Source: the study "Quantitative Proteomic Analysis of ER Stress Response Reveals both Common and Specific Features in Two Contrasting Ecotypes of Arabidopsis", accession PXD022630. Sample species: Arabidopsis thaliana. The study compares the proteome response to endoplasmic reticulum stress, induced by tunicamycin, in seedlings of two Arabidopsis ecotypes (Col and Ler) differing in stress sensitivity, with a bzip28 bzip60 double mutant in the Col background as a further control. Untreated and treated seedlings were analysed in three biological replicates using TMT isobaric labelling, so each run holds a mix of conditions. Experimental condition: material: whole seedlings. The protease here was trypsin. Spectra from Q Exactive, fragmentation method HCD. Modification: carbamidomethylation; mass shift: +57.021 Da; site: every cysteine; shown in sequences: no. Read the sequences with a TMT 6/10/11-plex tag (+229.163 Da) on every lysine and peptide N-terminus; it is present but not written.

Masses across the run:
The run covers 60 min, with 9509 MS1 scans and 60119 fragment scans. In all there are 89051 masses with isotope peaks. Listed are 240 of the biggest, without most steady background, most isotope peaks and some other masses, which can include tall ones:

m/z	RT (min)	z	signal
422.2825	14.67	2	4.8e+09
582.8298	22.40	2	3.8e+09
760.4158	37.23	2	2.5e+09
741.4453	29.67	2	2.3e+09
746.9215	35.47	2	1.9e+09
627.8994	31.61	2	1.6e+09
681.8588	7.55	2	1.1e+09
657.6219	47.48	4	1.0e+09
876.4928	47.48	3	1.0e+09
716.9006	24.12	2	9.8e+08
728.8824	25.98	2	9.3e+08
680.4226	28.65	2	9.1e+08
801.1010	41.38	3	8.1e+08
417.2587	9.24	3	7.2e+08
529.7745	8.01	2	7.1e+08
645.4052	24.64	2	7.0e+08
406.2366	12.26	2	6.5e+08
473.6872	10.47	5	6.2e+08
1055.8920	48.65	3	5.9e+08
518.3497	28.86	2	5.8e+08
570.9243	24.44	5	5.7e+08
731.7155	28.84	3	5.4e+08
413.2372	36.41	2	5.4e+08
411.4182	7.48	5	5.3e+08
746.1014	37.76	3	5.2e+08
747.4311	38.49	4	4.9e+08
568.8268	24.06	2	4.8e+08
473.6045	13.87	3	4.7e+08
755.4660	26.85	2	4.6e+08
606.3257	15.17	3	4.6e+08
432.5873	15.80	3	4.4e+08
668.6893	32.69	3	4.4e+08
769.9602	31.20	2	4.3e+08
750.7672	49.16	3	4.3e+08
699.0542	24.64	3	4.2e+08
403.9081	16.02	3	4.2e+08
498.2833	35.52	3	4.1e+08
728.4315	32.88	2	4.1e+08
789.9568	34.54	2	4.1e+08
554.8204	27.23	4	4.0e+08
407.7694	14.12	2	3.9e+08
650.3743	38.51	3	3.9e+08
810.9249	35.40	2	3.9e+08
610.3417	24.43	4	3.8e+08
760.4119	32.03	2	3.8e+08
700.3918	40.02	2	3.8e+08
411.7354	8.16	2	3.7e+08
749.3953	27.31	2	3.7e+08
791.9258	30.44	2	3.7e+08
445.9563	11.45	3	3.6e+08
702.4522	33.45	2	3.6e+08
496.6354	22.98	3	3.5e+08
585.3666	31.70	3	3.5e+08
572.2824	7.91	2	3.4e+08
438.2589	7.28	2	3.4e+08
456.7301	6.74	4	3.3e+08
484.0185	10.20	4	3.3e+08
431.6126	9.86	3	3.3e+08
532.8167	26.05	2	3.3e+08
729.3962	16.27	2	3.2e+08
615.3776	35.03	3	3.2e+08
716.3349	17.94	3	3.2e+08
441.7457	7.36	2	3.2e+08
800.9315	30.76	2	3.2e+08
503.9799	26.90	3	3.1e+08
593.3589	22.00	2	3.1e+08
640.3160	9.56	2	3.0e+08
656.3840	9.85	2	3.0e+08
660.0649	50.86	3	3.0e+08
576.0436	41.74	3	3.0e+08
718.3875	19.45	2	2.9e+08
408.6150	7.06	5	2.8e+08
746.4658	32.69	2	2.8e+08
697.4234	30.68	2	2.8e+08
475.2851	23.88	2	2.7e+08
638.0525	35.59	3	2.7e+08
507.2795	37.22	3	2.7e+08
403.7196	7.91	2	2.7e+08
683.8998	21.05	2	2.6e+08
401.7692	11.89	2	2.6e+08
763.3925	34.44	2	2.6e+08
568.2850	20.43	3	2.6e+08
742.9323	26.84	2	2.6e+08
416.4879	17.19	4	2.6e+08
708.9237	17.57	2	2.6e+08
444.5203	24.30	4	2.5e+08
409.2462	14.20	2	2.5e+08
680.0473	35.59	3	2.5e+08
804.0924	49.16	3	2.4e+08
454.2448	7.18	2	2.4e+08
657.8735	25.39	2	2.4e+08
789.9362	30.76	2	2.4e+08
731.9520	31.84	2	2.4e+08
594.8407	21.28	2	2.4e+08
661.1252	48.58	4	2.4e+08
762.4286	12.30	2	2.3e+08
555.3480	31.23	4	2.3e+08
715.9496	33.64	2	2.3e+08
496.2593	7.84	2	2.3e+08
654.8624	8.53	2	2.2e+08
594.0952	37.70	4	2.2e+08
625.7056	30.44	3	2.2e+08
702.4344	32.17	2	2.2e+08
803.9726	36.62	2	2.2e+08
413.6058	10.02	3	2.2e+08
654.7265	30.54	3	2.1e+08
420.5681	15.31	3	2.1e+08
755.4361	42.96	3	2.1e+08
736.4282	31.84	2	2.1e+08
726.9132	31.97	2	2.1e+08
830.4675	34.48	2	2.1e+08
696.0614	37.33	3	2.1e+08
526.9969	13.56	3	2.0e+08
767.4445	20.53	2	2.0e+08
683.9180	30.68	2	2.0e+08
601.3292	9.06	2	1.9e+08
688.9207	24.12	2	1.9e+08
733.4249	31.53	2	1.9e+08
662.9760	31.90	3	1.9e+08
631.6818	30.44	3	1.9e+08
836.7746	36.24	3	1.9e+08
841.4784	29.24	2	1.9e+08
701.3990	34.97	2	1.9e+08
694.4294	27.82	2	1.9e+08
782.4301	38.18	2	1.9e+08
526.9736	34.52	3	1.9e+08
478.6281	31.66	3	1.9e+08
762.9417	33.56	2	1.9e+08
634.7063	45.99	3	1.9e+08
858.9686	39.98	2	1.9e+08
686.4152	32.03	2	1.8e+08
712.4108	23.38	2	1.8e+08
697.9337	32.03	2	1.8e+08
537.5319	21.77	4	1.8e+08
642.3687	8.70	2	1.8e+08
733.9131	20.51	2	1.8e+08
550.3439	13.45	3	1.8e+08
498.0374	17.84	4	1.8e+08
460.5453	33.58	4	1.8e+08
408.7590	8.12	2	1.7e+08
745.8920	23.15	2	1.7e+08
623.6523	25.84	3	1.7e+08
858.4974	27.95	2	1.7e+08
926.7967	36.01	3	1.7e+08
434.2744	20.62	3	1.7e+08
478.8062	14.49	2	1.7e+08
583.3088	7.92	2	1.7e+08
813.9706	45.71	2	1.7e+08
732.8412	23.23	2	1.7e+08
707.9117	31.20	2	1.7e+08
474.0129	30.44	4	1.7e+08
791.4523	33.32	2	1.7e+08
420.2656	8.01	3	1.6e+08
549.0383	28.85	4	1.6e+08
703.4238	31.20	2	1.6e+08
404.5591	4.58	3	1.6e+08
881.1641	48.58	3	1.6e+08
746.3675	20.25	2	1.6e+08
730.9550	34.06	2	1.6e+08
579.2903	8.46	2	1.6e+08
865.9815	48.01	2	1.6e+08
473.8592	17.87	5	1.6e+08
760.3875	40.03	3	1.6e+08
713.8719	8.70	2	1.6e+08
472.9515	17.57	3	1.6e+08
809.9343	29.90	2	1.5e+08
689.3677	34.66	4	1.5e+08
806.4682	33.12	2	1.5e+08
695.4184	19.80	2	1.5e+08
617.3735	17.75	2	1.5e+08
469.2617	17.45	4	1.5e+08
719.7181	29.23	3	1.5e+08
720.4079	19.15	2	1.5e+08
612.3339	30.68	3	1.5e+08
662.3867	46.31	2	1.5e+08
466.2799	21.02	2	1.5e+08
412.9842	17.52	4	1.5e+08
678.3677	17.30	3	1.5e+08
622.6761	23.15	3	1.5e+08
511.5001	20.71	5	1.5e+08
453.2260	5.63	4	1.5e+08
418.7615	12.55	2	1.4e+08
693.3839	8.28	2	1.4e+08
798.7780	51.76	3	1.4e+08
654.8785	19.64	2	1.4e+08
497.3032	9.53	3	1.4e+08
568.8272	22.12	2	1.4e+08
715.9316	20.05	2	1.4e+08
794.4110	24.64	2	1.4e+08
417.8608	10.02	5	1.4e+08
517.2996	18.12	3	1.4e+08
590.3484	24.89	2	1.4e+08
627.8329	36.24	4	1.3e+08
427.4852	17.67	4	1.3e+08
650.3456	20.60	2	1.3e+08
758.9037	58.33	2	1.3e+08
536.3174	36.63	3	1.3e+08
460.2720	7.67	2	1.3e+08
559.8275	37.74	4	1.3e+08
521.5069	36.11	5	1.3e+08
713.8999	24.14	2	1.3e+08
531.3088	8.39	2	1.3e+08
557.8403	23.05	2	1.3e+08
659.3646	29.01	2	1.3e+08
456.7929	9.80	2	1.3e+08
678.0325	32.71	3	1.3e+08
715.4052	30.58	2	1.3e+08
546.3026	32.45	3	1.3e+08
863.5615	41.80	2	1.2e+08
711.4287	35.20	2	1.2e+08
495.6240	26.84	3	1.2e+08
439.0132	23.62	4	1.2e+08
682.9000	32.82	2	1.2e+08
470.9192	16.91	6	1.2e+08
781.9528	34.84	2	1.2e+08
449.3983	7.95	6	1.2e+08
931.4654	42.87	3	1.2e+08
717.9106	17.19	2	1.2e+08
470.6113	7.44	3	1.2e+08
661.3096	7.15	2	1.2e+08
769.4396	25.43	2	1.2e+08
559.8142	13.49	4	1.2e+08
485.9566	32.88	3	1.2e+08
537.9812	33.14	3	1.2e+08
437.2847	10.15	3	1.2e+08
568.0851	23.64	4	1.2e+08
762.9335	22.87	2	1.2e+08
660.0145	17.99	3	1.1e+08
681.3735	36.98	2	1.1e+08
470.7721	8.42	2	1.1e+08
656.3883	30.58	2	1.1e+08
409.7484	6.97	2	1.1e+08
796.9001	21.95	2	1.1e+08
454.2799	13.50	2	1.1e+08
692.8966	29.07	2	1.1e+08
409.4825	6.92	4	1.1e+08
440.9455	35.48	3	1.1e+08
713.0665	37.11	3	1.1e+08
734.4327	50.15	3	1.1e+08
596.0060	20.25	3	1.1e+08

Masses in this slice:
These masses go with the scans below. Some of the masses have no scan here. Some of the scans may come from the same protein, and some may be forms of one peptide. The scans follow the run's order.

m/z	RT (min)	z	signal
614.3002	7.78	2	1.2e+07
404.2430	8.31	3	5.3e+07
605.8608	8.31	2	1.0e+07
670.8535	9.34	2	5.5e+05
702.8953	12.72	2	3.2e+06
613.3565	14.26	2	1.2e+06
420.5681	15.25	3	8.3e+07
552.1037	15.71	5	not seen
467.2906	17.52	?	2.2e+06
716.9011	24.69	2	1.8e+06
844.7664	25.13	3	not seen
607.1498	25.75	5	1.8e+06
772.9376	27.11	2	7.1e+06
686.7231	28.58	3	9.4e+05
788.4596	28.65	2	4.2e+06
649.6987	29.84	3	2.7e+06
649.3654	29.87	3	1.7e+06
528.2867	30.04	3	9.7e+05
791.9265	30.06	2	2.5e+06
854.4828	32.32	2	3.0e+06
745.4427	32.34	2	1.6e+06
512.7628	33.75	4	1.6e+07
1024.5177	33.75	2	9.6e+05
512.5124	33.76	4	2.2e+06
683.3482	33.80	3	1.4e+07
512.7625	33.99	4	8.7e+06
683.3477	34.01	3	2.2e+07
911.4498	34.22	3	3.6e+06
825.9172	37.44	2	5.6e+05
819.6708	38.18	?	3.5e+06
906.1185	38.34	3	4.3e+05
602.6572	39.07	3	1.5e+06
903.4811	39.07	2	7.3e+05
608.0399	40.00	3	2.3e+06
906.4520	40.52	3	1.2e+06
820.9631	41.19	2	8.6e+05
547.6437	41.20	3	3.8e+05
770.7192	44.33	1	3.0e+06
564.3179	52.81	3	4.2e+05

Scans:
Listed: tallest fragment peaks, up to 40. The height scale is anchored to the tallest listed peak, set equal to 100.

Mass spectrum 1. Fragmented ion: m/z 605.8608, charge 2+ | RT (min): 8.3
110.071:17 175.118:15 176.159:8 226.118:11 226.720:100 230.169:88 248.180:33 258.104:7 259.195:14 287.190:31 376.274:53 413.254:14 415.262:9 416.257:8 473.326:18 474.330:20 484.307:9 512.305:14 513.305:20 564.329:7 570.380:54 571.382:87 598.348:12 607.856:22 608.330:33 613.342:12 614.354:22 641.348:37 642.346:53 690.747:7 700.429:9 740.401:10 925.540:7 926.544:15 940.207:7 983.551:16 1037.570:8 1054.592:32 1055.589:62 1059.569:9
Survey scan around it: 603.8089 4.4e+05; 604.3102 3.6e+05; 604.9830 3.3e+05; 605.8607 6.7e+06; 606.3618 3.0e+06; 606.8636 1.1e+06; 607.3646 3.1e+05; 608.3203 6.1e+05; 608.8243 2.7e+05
Peak identities: 376.274 is y1; 473.326 is y2; 570.380 is y3; 287.190 is b1; 512.305 is b3; 641.348 is b4; 259.195 is a1; 484.307 is a3; 613.342 is a4; 230.169 is cleaved tag
What it could be:
* GPQEPPK	99%

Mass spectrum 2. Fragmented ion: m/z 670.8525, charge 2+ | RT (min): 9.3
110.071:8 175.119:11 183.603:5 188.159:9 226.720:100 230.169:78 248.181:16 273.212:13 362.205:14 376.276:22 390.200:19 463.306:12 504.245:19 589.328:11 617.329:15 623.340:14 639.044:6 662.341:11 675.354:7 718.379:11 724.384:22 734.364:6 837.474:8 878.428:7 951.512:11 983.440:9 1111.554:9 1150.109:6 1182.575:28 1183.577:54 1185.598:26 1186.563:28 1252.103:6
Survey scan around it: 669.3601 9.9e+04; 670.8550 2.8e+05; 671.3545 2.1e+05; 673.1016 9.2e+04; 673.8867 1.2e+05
Peak identities: 376.276 is y1; 463.306 is y2; 623.340 is y3; 724.384 is y4; 837.474 is y5; 951.512 is y6; 390.200 is b1; 504.245 is b2; 617.329 is b3; 718.379 is b4; 362.205 is a1; 589.328 is a3; 662.341 is precursor-NH3++; 230.169 is cleaved tag
What it could be:
* CNLTCSK	99%

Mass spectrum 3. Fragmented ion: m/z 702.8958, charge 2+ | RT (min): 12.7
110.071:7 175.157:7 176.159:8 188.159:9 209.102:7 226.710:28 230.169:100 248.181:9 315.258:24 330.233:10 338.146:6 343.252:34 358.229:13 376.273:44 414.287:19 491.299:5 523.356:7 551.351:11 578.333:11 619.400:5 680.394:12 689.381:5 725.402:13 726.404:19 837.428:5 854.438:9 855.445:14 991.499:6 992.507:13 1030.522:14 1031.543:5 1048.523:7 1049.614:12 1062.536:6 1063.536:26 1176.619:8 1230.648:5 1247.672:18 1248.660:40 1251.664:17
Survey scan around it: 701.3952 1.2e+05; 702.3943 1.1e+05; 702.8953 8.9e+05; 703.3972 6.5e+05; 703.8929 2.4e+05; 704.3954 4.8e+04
Peak identities: 376.273 is y1; 491.299 is y2; 578.333 is y3; 725.402 is y4; 854.438 is y5; 991.499 is y6; 1062.536 is y7; 343.252 is b1; 414.287 is b2; 551.351 is b3; 680.394 is b4; 315.258 is a1; 523.356 is a3; 338.146 is internal AHE; 110.071 is immonium H; 230.169 is cleaved tag
What it could be:
* IAHEFSDK	99%

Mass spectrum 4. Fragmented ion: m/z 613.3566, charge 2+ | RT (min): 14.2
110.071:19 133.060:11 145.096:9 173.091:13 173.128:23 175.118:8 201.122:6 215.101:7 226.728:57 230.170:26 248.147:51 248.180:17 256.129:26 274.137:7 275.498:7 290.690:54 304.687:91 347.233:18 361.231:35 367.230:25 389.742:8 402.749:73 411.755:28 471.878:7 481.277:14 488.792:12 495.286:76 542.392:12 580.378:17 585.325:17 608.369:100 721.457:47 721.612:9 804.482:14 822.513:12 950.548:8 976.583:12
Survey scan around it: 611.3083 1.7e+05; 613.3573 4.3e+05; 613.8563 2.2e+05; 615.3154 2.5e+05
Peak identities: 133.060 is y1; 367.230 is b1; 495.286 is b2; 608.369 is b3; 721.457 is b4; 361.231 is b4++; 822.513 is b5; 411.755 is b5++; 215.101 is y2-NH3; 804.482 is b5-H2O; 402.749 is b5-H2O++; 976.583 is b7-H2O; 488.792 is b7-H2O++; 580.378 is a3; 145.096 is internal TA-CO; 173.091 is internal TA; 173.128 is internal TV-CO; 201.122 is internal TV; 256.129 is internal TAT-H2O; 274.137 is internal TAT; 110.071 is immonium H; 230.170 is cleaved tag
What it could be:
* HQLITATVN	99%

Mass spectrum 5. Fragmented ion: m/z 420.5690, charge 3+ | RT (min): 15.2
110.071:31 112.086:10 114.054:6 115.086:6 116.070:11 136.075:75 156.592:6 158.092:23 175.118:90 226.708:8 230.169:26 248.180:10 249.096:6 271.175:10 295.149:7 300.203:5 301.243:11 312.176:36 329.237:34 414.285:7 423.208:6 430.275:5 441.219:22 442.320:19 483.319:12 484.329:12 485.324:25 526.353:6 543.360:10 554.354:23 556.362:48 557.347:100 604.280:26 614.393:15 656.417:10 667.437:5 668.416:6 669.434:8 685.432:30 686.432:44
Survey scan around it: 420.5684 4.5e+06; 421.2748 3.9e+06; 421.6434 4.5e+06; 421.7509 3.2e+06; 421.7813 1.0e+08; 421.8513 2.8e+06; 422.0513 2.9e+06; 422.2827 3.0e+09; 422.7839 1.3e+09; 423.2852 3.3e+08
Peak identities: 175.118 is y1; 312.176 is y2; 156.592 is y2++; 441.219 is y3; 604.280 is y4; 329.237 is b1; 442.320 is b2; 557.347 is b3; 656.417 is b4; 158.092 is y1-NH3; 295.149 is y2-NH3; 423.208 is y3-H2O; 301.243 is a1; 110.071 is immonium H; 112.086 is immonium R-NH3; 136.075 is immonium Y; 230.169 is cleaved tag
What it could be:
* VLDVYEHR	99%

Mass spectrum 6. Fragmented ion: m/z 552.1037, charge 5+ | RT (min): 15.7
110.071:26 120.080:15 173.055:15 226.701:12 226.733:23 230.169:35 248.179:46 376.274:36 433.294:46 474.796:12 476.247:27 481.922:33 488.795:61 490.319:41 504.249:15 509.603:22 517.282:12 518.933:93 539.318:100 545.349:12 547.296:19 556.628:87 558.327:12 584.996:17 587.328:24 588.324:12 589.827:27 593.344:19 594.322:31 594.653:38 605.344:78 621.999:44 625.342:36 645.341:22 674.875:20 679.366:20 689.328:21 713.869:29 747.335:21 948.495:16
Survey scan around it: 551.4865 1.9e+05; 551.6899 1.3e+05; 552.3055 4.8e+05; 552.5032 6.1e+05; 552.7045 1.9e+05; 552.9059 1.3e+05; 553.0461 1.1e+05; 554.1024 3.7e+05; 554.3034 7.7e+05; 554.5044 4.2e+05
Peak identities: 376.274 is y1; 433.294 is y2; 490.319 is y3; 517.282 is b3; 689.328 is b5; 645.341 is b9++; 713.869 is b10++; 476.247 is b10+++; 518.933 is b11+++; 556.628 is b12+++; 594.322 is b13+++; 587.328 is y4-NH3; 173.055 is internal DG; 110.071 is immonium H; 230.169 is cleaved tag; 588.324 is y4-NH3 M+1; 594.653 is b13+++ M+1
What it could be:
* TADGDEGGKHQLITATVNGGK	90%

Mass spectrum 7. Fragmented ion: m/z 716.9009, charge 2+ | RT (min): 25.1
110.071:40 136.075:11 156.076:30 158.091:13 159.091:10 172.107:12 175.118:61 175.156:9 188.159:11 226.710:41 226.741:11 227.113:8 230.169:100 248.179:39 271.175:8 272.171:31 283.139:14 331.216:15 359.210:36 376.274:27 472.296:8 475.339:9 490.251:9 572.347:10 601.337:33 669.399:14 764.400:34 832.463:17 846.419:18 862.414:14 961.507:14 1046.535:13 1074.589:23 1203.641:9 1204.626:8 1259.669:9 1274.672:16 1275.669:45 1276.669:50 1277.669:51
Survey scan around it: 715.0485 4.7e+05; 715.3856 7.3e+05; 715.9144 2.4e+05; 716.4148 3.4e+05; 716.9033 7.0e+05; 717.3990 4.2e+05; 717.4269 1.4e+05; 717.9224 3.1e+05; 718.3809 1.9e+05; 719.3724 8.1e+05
Peak identities: 175.118 is y1; 572.347 is y5; 669.399 is y6; 832.463 is y7; 961.507 is y8; 1074.589 is y9; 359.210 is b1; 472.296 is b2; 601.337 is b3; 764.400 is b4; 1046.535 is b7; 158.091 is y1-NH3; 271.175 is y2-NH3; 331.216 is a1; 283.139 is internal PGQ; 136.075 is immonium Y; 230.169 is cleaved tag
What it could be:
* EIEYPGQVLR	99%

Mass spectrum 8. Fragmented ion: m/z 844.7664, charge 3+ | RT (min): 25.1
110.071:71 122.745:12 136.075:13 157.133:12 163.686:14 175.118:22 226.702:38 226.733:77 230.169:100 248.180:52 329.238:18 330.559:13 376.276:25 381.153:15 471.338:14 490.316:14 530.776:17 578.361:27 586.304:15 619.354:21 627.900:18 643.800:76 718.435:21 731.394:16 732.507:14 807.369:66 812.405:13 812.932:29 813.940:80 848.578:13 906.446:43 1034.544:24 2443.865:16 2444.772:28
Peak identities: 376.276 is y1; 490.316 is y2; 619.354 is y3; 718.435 is y4; 1034.544 is y7; 813.940 is y12++; 807.369 is b5; 906.446 is b6; 586.304 is b8++; 643.800 is b9++; 381.153 is internal HQD; 110.071 is immonium H; 136.075 is immonium Y; 230.169 is cleaved tag
What it could be:
* YNANDVHQDVLGCVVENK	99%

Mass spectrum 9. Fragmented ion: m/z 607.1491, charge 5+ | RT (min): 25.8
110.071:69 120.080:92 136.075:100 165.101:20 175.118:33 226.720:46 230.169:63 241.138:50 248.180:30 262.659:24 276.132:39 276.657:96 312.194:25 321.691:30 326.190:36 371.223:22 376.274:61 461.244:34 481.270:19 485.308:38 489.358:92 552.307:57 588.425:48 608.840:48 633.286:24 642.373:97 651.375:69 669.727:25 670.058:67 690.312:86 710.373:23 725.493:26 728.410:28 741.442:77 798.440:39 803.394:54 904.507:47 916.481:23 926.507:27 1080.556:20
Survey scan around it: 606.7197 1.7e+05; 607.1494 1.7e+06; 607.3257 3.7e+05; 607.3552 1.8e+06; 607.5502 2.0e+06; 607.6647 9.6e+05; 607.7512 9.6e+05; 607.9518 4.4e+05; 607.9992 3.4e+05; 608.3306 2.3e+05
Peak identities: 376.274 is y1; 489.358 is y2; 588.425 is y3; 669.727 is y15+++; 481.270 is b2; 241.138 is b2++; 552.307 is b3; 276.657 is b3++; 651.375 is b4; 326.190 is b4++; 798.440 is b5; 926.507 is b6; 276.132 is internal FQ; 728.410 is internal PDASK; 110.071 is immonium H; 120.080 is immonium F; 230.169 is cleaved tag
What it could be:
* HNAVFQVPDASKPEGTVAHVLK	90%
Probable co-eluting peptide: GINQVYIIGGDGTQR, 3+, precursor 607.33. Ions: 175.118 is y1; 461.244 is y4; 633.286 is y6; 642.373 is b4; 690.312 is y7; 741.442 is b5; 803.394 is y8; 904.507 is b6; 916.481 is y9

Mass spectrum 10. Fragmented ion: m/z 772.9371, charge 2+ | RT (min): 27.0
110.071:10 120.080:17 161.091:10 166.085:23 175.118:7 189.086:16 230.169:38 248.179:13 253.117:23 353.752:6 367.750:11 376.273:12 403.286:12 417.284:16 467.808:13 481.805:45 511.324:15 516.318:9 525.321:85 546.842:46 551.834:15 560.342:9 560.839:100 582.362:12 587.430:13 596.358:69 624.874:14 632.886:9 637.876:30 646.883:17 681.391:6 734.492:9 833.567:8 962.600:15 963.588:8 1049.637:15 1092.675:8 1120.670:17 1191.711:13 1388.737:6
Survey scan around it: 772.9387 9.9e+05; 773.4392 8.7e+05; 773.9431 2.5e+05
Peak identities: 166.085 is y1; 253.117 is y2; 587.430 is b1; 734.492 is b2; 833.567 is b3; 962.600 is b4; 1049.637 is b5; 525.321 is b5++; 1120.670 is b6; 560.839 is b6++; 1191.711 is b7; 596.358 is b7++; 646.883 is b8++; 516.318 is b5-H2O++; 551.834 is b6-H2O++; 637.876 is b8-H2O++; 681.391 is b9-H2O++; 1092.675 is a6; 161.091 is internal TS-CO; 189.086 is internal TS; 120.080 is immonium F; 230.169 is cleaved tag; 963.588 is b4 M+1
What it could be:
* KFVESAATSF	99%

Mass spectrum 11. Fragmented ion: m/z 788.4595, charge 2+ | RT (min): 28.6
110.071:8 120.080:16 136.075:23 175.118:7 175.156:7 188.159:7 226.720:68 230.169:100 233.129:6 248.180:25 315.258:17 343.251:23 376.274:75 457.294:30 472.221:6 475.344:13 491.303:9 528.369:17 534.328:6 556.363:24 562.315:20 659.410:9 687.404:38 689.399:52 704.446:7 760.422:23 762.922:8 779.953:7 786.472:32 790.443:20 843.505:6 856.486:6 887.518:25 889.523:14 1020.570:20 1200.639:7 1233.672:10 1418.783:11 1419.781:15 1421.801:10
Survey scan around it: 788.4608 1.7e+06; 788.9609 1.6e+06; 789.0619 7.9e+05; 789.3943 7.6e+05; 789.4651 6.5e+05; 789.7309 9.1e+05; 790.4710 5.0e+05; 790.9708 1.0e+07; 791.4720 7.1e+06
Peak identities: 376.274 is y1; 491.303 is y2; 689.399 is y4; 790.443 is y5; 889.523 is y6; 1020.570 is y7; 1233.672 is y9; 343.251 is b1; 457.294 is b2; 556.363 is b3; 687.404 is b4; 786.472 is b5; 887.518 is b6; 1200.639 is b9; 315.258 is a1; 528.369 is a3; 659.410 is a4; 779.953 is precursor-NH3++; 230.169 is cleaved tag
What it could be:
* LNVMVTPTDK	99%

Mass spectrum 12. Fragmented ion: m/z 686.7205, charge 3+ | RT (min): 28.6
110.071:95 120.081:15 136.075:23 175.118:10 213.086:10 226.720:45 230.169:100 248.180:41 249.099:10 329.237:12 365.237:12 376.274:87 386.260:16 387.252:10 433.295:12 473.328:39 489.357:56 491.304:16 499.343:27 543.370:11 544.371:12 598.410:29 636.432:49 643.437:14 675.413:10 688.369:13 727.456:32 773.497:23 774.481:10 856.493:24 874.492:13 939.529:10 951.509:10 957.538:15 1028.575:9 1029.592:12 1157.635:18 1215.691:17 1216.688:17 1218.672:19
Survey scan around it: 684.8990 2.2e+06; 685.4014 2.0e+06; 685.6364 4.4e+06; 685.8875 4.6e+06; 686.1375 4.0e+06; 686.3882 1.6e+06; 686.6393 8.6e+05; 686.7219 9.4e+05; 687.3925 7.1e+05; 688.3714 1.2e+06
Peak identities: 376.274 is y1; 489.357 is y2; 636.432 is y3; 773.497 is y4; 387.252 is y4++; 386.260 is b2; 499.343 is b3; 598.410 is b4; 727.456 is b5; 856.493 is b6; 957.538 is b7; 1028.575 is b8; 1157.635 is b9; 939.529 is b7-H2O; 1029.592 is precursor++; 110.071 is immonium H; 120.081 is immonium F; 230.169 is cleaved tag
What it could be:
* GVIVEETAEQHFLK	99%

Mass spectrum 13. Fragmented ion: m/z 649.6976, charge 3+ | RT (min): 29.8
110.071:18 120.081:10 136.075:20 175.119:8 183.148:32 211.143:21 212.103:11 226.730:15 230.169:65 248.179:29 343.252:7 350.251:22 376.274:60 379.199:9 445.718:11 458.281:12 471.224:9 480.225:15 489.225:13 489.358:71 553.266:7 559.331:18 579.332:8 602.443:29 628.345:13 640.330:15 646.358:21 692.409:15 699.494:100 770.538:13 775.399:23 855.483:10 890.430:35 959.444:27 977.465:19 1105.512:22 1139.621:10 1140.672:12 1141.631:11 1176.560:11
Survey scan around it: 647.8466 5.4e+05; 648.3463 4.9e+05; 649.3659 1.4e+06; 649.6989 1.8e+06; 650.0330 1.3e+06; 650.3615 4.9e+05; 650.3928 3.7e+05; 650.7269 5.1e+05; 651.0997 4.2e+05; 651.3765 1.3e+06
Peak identities: 376.274 is y1; 489.358 is y2; 602.443 is y3; 699.494 is y4; 350.251 is y4++; 770.538 is y5; 343.252 is b1; 458.281 is b2; 559.331 is b3; 646.358 is b4; 775.399 is b5; 890.430 is b6; 977.465 is b7; 1105.512 is b9; 1176.560 is b10; 628.345 is b4-H2O; 959.444 is b7-H2O; 183.148 is internal PL-CO; 211.143 is internal PL; 230.169 is cleaved tag
What it could be:
* LDTSEDSAGAAPLLK picked at isotope +1	99%

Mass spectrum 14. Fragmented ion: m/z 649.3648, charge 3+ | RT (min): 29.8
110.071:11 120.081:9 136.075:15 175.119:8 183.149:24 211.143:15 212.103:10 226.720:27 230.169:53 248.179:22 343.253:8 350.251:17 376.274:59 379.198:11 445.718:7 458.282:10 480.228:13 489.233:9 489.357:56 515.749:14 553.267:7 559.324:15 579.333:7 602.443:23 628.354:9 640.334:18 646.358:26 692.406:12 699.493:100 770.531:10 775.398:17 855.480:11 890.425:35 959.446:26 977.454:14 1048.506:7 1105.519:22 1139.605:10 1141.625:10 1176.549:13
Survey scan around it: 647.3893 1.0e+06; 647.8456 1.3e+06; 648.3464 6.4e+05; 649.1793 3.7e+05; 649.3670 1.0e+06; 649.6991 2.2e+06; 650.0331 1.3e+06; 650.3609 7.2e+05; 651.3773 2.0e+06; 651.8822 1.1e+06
Peak identities: 376.274 is y1; 489.357 is y2; 602.443 is y3; 699.493 is y4; 350.251 is y4++; 770.531 is y5; 343.253 is b1; 458.282 is b2; 559.324 is b3; 646.358 is b4; 775.398 is b5; 890.425 is b6; 977.454 is b7; 1048.506 is b8; 1105.519 is b9; 1176.549 is b10; 628.354 is b4-H2O; 959.446 is b7-H2O; 183.149 is internal PL-CO; 211.143 is internal PL; 230.169 is cleaved tag
What it could be:
* LDTSEDSAGAAPLLK	99%

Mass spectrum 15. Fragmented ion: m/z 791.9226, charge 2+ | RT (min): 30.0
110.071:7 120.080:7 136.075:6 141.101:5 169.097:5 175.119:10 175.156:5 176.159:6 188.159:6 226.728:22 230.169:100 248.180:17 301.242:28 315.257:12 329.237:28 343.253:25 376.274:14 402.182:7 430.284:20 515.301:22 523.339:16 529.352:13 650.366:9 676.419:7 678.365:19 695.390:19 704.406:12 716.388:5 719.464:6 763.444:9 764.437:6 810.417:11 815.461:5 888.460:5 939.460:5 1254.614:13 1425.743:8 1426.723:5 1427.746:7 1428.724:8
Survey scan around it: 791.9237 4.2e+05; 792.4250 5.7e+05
Peak identities: 376.274 is y1; 523.339 is y2; 695.390 is y4; 810.417 is y5; 939.460 is y6; 1254.614 is y9; 329.237 is b1; 888.460 is b6; 678.365 is y4-NH3; 301.242 is a1; 120.080 is immonium F; 230.169 is cleaved tag
What it could be:
* VPAFEDGDFK	99%

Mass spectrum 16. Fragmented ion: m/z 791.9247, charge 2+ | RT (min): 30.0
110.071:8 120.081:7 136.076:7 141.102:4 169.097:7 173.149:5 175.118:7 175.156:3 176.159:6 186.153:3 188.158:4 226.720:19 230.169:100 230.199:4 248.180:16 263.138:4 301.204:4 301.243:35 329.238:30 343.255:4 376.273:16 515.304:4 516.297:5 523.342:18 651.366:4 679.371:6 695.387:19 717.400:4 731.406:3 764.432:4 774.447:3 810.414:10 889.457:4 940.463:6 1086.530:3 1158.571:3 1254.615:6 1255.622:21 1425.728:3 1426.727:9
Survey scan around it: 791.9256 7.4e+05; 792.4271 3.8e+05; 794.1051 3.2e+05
The same precursor as scan 15 and at about the same time. Shared peaks include that scan's b1, y1, y2, y4, y5 and y9.
Peak identities: 376.273 is y1; 523.342 is y2; 695.387 is y4; 810.414 is y5; 1086.530 is y7; 1254.615 is y9; 329.238 is b1; 301.243 is a1; 120.081 is immonium F; 230.169 is cleaved tag
What it could be:
* VPAFEDGDFK	99%

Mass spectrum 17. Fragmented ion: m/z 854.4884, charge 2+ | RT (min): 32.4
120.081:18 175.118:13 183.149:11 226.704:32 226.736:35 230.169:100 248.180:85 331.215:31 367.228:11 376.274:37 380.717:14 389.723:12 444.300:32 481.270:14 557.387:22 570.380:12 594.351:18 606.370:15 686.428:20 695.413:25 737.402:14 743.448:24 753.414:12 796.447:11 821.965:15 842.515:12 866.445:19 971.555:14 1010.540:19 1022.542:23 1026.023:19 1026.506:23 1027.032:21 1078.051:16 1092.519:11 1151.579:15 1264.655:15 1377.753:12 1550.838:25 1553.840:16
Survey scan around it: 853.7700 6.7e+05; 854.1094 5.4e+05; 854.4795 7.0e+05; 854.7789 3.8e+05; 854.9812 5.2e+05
Peak identities: 376.274 is y1; 606.370 is y3; 737.402 is y4; 866.445 is y5; 1022.542 is y7; 1151.579 is y8; 1264.655 is y9; 1377.753 is y10; 331.215 is b1; 444.300 is b2; 557.387 is b3; 686.428 is b4; 743.448 is b5; 842.515 is b6; 971.555 is b7; 230.169 is cleaved tag
What it could be:
* TLLEGVEMTEK	90%

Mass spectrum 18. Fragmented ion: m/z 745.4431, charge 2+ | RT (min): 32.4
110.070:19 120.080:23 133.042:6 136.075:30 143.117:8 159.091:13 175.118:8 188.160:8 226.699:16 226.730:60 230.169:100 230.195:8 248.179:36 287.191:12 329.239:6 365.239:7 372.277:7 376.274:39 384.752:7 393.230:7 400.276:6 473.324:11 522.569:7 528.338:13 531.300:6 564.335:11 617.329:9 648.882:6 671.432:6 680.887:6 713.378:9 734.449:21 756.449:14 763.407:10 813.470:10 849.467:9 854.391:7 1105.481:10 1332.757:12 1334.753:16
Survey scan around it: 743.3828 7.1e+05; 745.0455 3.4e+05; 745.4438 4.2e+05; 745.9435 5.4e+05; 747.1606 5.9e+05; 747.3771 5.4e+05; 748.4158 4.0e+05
Peak identities: 376.274 is y1; 564.335 is y3; 734.449 is y5; 849.467 is y6; 287.191 is b1; 400.276 is b2; 528.338 is b3; 756.449 is b5; 813.470 is b6; 372.277 is a2; 230.169 is cleaved tag
What it could be:
* GLQIDGLGMK	99%

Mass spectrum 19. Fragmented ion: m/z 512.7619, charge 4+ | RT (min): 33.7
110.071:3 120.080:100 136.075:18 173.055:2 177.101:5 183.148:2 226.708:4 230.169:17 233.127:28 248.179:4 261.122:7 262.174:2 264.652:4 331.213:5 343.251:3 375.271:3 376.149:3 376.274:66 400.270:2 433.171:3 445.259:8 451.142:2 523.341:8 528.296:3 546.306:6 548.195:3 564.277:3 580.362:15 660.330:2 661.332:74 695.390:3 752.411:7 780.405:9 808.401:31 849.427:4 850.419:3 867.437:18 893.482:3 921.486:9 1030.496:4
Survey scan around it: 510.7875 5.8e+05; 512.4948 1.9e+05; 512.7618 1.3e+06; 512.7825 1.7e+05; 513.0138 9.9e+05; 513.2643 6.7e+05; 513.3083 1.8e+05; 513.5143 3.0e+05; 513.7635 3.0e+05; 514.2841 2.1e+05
Peak identities: 376.274 is y1; 523.341 is y2; 262.174 is y2++; 580.362 is y3; 695.390 is y4; 752.411 is y5; 867.437 is y6; 1030.496 is y7; 564.277 is y8++; 331.213 is b1; 445.259 is b2; 546.306 is b3; 661.332 is b4; 808.401 is b5; 921.486 is b6; 849.427 is y6-H2O; 528.296 is b3-H2O; 780.405 is a5; 893.482 is a6; 173.055 is internal N(deam)G; 233.127 is internal PY-CO; 261.122 is internal PY; 376.149 is internal PYN(deam); 433.171 is internal PYN(deam)G; 451.142 is internal YN(deam)GD; 548.195 is internal PYN(deam)GD; 120.080 is immonium F; 136.075 is immonium Y; 230.169 is cleaved tag; 850.419 is y6-H2O M+1
What it could be:
* TNTDFLPYN(deam)GDGFK	99%

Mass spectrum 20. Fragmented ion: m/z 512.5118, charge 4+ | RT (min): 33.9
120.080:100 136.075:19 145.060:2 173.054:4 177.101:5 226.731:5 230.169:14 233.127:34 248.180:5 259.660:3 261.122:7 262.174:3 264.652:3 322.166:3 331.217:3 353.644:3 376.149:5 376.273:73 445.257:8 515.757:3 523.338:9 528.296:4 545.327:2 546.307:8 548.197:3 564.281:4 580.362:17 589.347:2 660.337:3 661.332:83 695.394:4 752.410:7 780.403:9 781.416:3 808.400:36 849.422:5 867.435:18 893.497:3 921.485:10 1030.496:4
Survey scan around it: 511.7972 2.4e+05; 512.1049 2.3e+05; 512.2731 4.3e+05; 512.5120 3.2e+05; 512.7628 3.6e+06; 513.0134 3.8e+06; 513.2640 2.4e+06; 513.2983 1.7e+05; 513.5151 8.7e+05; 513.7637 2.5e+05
Compared with scan 19, this peptide measures about 1.00 Da lighter. Shared peaks include that scan's b5, b6, y1, y2, y2++, y3, y4 and y5.
Peak identities: 376.273 is y1; 523.338 is y2; 262.174 is y2++; 580.362 is y3; 695.394 is y4; 752.410 is y5; 331.217 is b1; 445.257 is b2; 546.307 is b3; 661.332 is b4; 808.400 is b5; 921.485 is b6; 849.422 is y6-NH3; 528.296 is b3-H2O; 780.403 is a5; 893.497 is a6; 145.060 is internal GD-CO; 173.054 is internal GD; 233.127 is internal PY-CO; 261.122 is internal PY; 120.080 is immonium F; 136.075 is immonium Y; 230.169 is cleaved tag; 781.416 is a5 M+1
What it could be:
* TNTDFLPYNGDGFK	90%

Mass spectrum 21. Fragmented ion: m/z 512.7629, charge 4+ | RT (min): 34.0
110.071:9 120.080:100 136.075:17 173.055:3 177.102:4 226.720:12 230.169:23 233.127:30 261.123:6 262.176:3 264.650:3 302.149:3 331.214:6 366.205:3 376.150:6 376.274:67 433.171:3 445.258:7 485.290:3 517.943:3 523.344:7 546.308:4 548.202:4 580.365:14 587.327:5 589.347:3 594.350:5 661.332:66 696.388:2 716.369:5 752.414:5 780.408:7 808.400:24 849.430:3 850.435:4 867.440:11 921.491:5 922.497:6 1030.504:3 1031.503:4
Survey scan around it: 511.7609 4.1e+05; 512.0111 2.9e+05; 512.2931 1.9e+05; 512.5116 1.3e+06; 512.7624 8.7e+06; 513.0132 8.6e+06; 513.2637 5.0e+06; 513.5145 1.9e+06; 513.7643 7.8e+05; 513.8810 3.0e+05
Same precursor as scan 19 and at about the same time. The peaks in common include scan 19's b6, y1, y2, y2++, y3, y5, y6 and y7.
Peak identities: 376.274 is y1; 523.344 is y2; 262.176 is y2++; 580.365 is y3; 752.414 is y5; 867.440 is y6; 1030.504 is y7; 331.214 is b1; 445.258 is b2; 546.308 is b3; 661.332 is b4; 808.400 is b5; 921.491 is b6; 849.430 is y6-H2O; 780.408 is a5; 173.055 is internal N(deam)G; 233.127 is internal PY-CO; 261.123 is internal PY; 376.150 is internal PYN(deam); 433.171 is internal PYN(deam)G; 548.202 is internal PYN(deam)GD; 120.080 is immonium F; 136.075 is immonium Y; 230.169 is cleaved tag; 1031.503 is y7 M+1
What it could be:
* TNTDFLPYN(deam)GDGFK	90%

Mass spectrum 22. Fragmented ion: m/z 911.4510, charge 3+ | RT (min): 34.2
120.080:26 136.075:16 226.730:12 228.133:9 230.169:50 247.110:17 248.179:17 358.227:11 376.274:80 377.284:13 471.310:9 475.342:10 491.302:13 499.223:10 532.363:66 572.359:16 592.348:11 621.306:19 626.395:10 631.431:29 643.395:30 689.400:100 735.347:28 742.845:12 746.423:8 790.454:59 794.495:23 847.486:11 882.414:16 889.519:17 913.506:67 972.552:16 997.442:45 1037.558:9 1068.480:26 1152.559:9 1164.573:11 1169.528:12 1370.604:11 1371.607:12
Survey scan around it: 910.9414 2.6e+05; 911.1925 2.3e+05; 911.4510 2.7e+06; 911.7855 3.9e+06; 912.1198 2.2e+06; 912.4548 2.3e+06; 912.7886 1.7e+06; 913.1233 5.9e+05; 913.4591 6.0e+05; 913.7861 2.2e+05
Relative to scan 11, the neutral mass is about 1156.43 Da heavier. Recurring here: scan 11's y1, y2, y4, y5 and y6.
Peak identities: 376.274 is y1; 491.302 is y2; 592.348 is y3; 689.400 is y4; 790.454 is y5; 889.519 is y6; 621.306 is b3; 735.347 is b4; 882.414 is b5; 997.442 is b6; 1068.480 is b7; 1169.528 is b8; 1370.604 is b10; 972.552 is y7-CH4SO; 228.133 is internal NL; 247.110 is internal VM(ox); 120.080 is immonium F; 230.169 is cleaved tag; 377.284 is y1 M+1; 1371.607 is b10 M+1
What it could be:
* FEDNFDATSNLNVM(ox)VTPTDK	99%

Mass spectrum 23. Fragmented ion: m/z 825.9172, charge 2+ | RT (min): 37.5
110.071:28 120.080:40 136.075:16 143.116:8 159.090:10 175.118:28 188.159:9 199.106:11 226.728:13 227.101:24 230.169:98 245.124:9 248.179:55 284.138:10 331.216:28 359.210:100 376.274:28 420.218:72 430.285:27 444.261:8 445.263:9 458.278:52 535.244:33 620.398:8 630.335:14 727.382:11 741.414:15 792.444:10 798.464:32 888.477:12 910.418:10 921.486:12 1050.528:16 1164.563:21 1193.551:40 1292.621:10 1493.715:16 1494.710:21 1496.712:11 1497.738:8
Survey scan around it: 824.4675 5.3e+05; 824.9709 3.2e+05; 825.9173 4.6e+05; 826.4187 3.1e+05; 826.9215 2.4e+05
Peak identities: 175.118 is y1; 420.218 is y4; 535.244 is y5; 910.418 is y8; 1193.551 is y10; 1292.621 is y11; 359.210 is b1; 458.278 is b2; 741.414 is b4; 888.477 is b5; 245.124 is y2-NH3; 331.216 is a1; 430.285 is a2; 284.138 is internal PW; 120.080 is immonium F; 159.090 is immonium W; 230.169 is cleaved tag
What it could be:
* EVPWFLDDGTSR	99%

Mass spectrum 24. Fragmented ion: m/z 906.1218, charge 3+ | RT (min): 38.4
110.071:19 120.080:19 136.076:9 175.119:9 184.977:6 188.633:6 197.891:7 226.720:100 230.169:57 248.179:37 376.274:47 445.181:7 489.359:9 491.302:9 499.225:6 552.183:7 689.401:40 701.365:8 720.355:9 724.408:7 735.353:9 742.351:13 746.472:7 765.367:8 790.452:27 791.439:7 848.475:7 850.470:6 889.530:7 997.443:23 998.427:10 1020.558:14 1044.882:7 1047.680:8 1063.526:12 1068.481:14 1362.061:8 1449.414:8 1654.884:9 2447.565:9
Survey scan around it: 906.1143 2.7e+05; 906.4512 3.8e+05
Relative to scan 22, this peptide measures about 15.99 Da lighter. The peaks in common include that scan's b4, b6, b7, y1, y2, y4 and y5.
Peak identities: 376.274 is y1; 491.302 is y2; 689.401 is y4; 790.452 is y5; 1020.558 is y7; 735.353 is b4; 997.443 is b6; 1068.481 is b7; 120.080 is immonium F; 230.169 is cleaved tag
What it could be:
* FEDNFDATSNLNVMVTPTDK	90%

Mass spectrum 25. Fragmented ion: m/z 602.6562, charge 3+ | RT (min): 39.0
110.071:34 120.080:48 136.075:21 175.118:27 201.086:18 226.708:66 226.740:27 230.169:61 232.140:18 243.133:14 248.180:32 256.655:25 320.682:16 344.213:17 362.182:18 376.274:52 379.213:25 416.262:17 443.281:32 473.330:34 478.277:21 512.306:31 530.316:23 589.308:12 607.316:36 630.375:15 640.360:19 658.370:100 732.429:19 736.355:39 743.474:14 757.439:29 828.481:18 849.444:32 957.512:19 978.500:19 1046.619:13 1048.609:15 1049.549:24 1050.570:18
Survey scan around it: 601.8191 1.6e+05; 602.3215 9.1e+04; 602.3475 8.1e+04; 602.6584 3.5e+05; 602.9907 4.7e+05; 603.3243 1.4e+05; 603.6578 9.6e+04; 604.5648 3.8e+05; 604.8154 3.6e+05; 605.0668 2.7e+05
Peak identities: 175.118 is y1; 232.140 is y2; 379.213 is y3; 478.277 is y4; 607.316 is y5; 736.355 is y6; 849.444 is y7; 978.500 is y8; 1049.549 is y9; 344.213 is b1; 443.281 is b2; 530.316 is b3; 658.370 is b4; 757.439 is b5; 828.481 is b6; 957.512 is b7; 362.182 is y3-NH3; 589.308 is y5-H2O; 512.306 is b3-H2O; 640.360 is b4-H2O; 630.375 is a4; 201.086 is internal AE; 243.133 is internal EL; 120.080 is immonium F; 230.169 is cleaved tag; 1050.570 is y9 M+1
What it could be:
* NVSQVAELEEVFGR	99%

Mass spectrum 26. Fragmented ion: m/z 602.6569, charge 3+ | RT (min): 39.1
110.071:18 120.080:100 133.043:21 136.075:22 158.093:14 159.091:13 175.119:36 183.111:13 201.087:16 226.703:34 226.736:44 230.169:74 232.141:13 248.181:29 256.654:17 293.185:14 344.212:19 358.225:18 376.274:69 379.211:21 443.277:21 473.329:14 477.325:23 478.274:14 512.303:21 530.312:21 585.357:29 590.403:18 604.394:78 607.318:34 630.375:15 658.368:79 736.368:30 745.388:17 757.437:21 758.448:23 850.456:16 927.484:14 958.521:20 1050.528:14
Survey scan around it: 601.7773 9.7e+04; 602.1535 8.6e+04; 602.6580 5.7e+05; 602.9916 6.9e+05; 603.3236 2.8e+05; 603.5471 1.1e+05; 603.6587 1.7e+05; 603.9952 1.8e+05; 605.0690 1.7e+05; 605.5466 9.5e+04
Same precursor as scan 25 and at about the same time. Recurring here: that scan's b4, b5, y1, y2, y3, y4, y5 and y6.
Peak identities: 175.119 is y1; 232.141 is y2; 379.211 is y3; 478.274 is y4; 607.318 is y5; 736.368 is y6; 344.212 is b1; 443.277 is b2; 530.312 is b3; 658.368 is b4; 757.437 is b5; 158.093 is y1-NH3; 512.303 is b3-H2O; 630.375 is a4; 120.080 is immonium F; 230.169 is cleaved tag
What it could be:
* NVSQVAELEEVFGR	99%

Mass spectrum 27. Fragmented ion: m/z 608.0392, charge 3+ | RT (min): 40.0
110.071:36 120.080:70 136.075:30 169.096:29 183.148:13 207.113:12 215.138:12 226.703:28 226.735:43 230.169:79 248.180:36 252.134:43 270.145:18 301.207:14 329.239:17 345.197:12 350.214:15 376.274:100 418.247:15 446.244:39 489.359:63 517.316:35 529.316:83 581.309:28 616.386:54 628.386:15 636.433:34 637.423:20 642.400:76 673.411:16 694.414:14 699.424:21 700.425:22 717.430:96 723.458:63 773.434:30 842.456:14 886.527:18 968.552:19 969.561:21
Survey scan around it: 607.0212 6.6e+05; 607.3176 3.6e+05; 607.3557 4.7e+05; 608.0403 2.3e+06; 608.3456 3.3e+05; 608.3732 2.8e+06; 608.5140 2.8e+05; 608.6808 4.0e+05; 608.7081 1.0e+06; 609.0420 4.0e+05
Peak identities: 376.274 is y1; 489.359 is y2; 636.433 is y3; 723.458 is y4; 329.239 is b1; 517.316 is b3; 616.386 is b4; 717.430 is b5; 699.424 is b5-H2O; 968.552 is b8-H2O; 169.096 is internal PA; 215.138 is internal TI; 252.134 is internal TPA-H2O; 270.145 is internal TPA; 120.080 is immonium F; 230.169 is cleaved tag; 969.561 is b8-H2O M+1
What it could be:
* VSTVTPATISFLK	99%

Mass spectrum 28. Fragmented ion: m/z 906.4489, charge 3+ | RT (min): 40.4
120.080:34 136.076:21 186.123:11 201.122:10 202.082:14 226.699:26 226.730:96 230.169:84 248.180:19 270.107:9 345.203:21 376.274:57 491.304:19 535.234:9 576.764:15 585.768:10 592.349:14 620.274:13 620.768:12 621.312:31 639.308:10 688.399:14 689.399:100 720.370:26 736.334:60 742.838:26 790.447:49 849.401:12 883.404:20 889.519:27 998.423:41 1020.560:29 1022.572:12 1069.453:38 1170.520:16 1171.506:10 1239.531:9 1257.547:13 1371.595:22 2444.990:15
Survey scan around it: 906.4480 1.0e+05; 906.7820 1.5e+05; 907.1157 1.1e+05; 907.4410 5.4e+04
Relative to scan 24, the neutral mass is about 0.98 Da heavier. Recurring here: that scan's y1, y2, y4, y5 and y7. Moved by the same mass: that scan's b4 to 736.334, b6 to 998.423, b7 to 1069.453.
Peak identities: 376.274 is y1; 491.304 is y2; 592.349 is y3; 689.399 is y4; 345.203 is y4++; 790.447 is y5; 889.519 is y6; 1020.560 is y7; 621.312 is b3; 736.334 is b4; 883.404 is b5; 998.423 is b6; 1069.453 is b7; 1170.520 is b8; 1257.547 is b9; 1371.595 is b10; 1239.531 is b9-H2O; 201.122 is internal VT; 202.082 is internal SN; 120.080 is immonium F; 230.169 is cleaved tag; 1171.506 is b8 M+1
What it could be:
* FEDN(deam)FDATSNLNVMVTPTDK	99%

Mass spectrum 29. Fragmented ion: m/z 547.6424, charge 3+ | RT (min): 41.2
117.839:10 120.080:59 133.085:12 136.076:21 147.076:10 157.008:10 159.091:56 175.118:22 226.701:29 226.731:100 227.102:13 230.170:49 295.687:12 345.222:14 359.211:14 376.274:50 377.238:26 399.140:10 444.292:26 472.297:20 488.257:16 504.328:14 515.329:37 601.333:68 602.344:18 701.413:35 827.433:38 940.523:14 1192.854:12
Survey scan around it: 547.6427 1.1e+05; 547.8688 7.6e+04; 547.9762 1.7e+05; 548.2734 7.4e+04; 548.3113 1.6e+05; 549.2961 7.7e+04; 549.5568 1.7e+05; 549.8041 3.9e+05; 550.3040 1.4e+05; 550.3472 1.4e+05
Peak identities: 175.118 is y1; 345.222 is y3; 444.292 is y4; 515.329 is y5; 701.413 is y6; 359.211 is b1; 472.297 is b2; 601.333 is b3; 827.433 is b5; 940.523 is b6; 227.102 is internal EP; 159.091 is immonium W; 230.170 is cleaved tag; 602.344 is b3 M+1
What it could be:
* ELEPEIWAVGLR	99%

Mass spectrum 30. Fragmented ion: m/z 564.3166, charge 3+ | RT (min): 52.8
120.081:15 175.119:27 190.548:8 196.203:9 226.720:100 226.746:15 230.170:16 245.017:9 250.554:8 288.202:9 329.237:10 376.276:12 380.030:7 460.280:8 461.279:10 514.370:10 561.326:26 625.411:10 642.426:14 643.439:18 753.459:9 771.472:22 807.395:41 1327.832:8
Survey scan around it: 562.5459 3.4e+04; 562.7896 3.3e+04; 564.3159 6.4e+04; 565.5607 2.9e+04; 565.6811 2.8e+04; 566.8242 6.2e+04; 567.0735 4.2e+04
Peak identities: 175.119 is y1; 288.202 is y2; 514.370 is y4; 642.426 is y5; 771.472 is y6; 329.237 is b1; 460.280 is b2; 561.326 is b3; 807.395 is b5; 753.459 is y6-H2O; 230.170 is cleaved tag
What it could be:
* VMTMDIEQLLLR	99%

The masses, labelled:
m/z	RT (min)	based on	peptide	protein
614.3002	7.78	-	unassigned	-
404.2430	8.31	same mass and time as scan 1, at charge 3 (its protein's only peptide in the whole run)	GPQEPPK	PSAH1 (or a close relative) (rests on one peptide)
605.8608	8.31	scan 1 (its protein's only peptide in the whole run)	GPQEPPK	PSAH1 (or a close relative) (rests on one peptide)
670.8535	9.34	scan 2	CNLTCSK	HIPL1
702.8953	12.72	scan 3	IAHEFSDK	GSTF6
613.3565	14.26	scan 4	HQLITATVN	PSBP1 (or a close relative)
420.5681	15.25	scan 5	VLDVYEHR	GSTF6 (or a close relative)
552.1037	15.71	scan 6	TADGDEGGKHQLITATVNGGK	PSBP1 (or a close relative)
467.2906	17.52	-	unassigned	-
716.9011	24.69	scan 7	EIEYPGQVLR	PSBP1
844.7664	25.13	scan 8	YNANDVHQDVLGCVVENK	COQ6
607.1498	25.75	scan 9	HNAVFQVPDASKPEGTVAHVLK	Mge2
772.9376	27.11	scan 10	KFVESAATSF	PSBP1
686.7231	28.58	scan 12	GVIVEETAEQHFLK	SP1
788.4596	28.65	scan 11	LNVMVTPTDK	PSBP1
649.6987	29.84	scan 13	LDTSEDSAGAAPLLK picked at isotope +1	Mge2
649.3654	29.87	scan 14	LDTSEDSAGAAPLLK	Mge2
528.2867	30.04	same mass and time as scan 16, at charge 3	VPAFEDGDFK	GSTF6 (or a close relative)
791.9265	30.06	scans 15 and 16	VPAFEDGDFK	GSTF6 (or a close relative)
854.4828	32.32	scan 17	TLLEGVEMTEK	Mge2
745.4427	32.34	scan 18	GLQIDGLGMK	POLD1
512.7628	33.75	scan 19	TNTDFLPYN(deam)GDGFK	PSBP1
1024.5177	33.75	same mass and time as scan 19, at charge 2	TNTDFLPYN(deam)GDGFK	PSBP1
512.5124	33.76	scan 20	TNTDFLPYNGDGFK	PSBP1
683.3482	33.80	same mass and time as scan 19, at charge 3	TNTDFLPYN(deam)GDGFK	PSBP1
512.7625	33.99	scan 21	TNTDFLPYN(deam)GDGFK	PSBP1
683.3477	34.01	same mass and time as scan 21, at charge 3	TNTDFLPYN(deam)GDGFK	PSBP1
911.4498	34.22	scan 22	FEDNFDATSNLNVM(ox)VTPTDK	PSBP1
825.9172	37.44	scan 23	EVPWFLDDGTSR	SP1
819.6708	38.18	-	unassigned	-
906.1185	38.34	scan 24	FEDNFDATSNLNVMVTPTDK	PSBP1
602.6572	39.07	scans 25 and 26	NVSQVAELEEVFGR	POLD1
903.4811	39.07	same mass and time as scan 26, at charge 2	NVSQVAELEEVFGR	POLD1
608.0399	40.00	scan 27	VSTVTPATISFLK	COQ6
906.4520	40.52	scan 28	FEDN(deam)FDATSNLNVMVTPTDK	PSBP1
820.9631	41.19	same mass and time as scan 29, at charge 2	ELEPEIWAVGLR	HIPL1
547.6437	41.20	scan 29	ELEPEIWAVGLR	HIPL1
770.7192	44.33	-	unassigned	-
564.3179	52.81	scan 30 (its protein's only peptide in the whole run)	VMTMDIEQLLLR	PTAC7 (rests on one peptide)

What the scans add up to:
- Scans 2 and 29: 2 peptides of HIPL1 protein (HIPL1, Q9SSG3). These scans cover residues 443-454 and 640-646 of its 695 residues.
- Scans 3, 5, 15 and 16: 3 peptides of Glutathione S-transferase F6 (GSTF6, P42760). These scans cover residues 55-64, 75-82 and 143-150 of its 208 residues. 2 of the peptides could also come from a close relative.
- Scans 4, 6, 7, 10, 11, 19, 20, 21, 22, 24 and 28: 7 peptides of Oxygen-evolving enhancer protein 2-1, chloroplastic (PSBP1, Q42029). These scans cover residues 91-104, 116-145, 212-232 and 251-260 of its 263 residues. 2 of the peptides could also come from a close relative.
- Scans 8 and 27: 2 peptides of Ubiquinone biosynthesis monooxygenase COQ6, mitochondrial (COQ6, A0A5S9XFA2). These scans cover residues 108-120 and 152-169 of its 507 residues.
- Scans 9, 13, 14 and 17: 3 peptides of GrpE protein homolog 2, mitochondrial (Mge2, Q8LB47). These scans cover residues 223-248 and 274-295 of its 327 residues.
- Scans 12 and 23: 2 peptides of E3 ubiquitin-protein ligase SP1 (SP1, Q8L7N4). These scans cover residues 78-91 and 111-122 of its 343 residues.
- Scans 18, 25 and 26: 2 peptides of DNA polymerase delta catalytic subunit (POLD1, Q9LVN7). These scans cover residues 227-236 and 1034-1047 of its 1095 residues.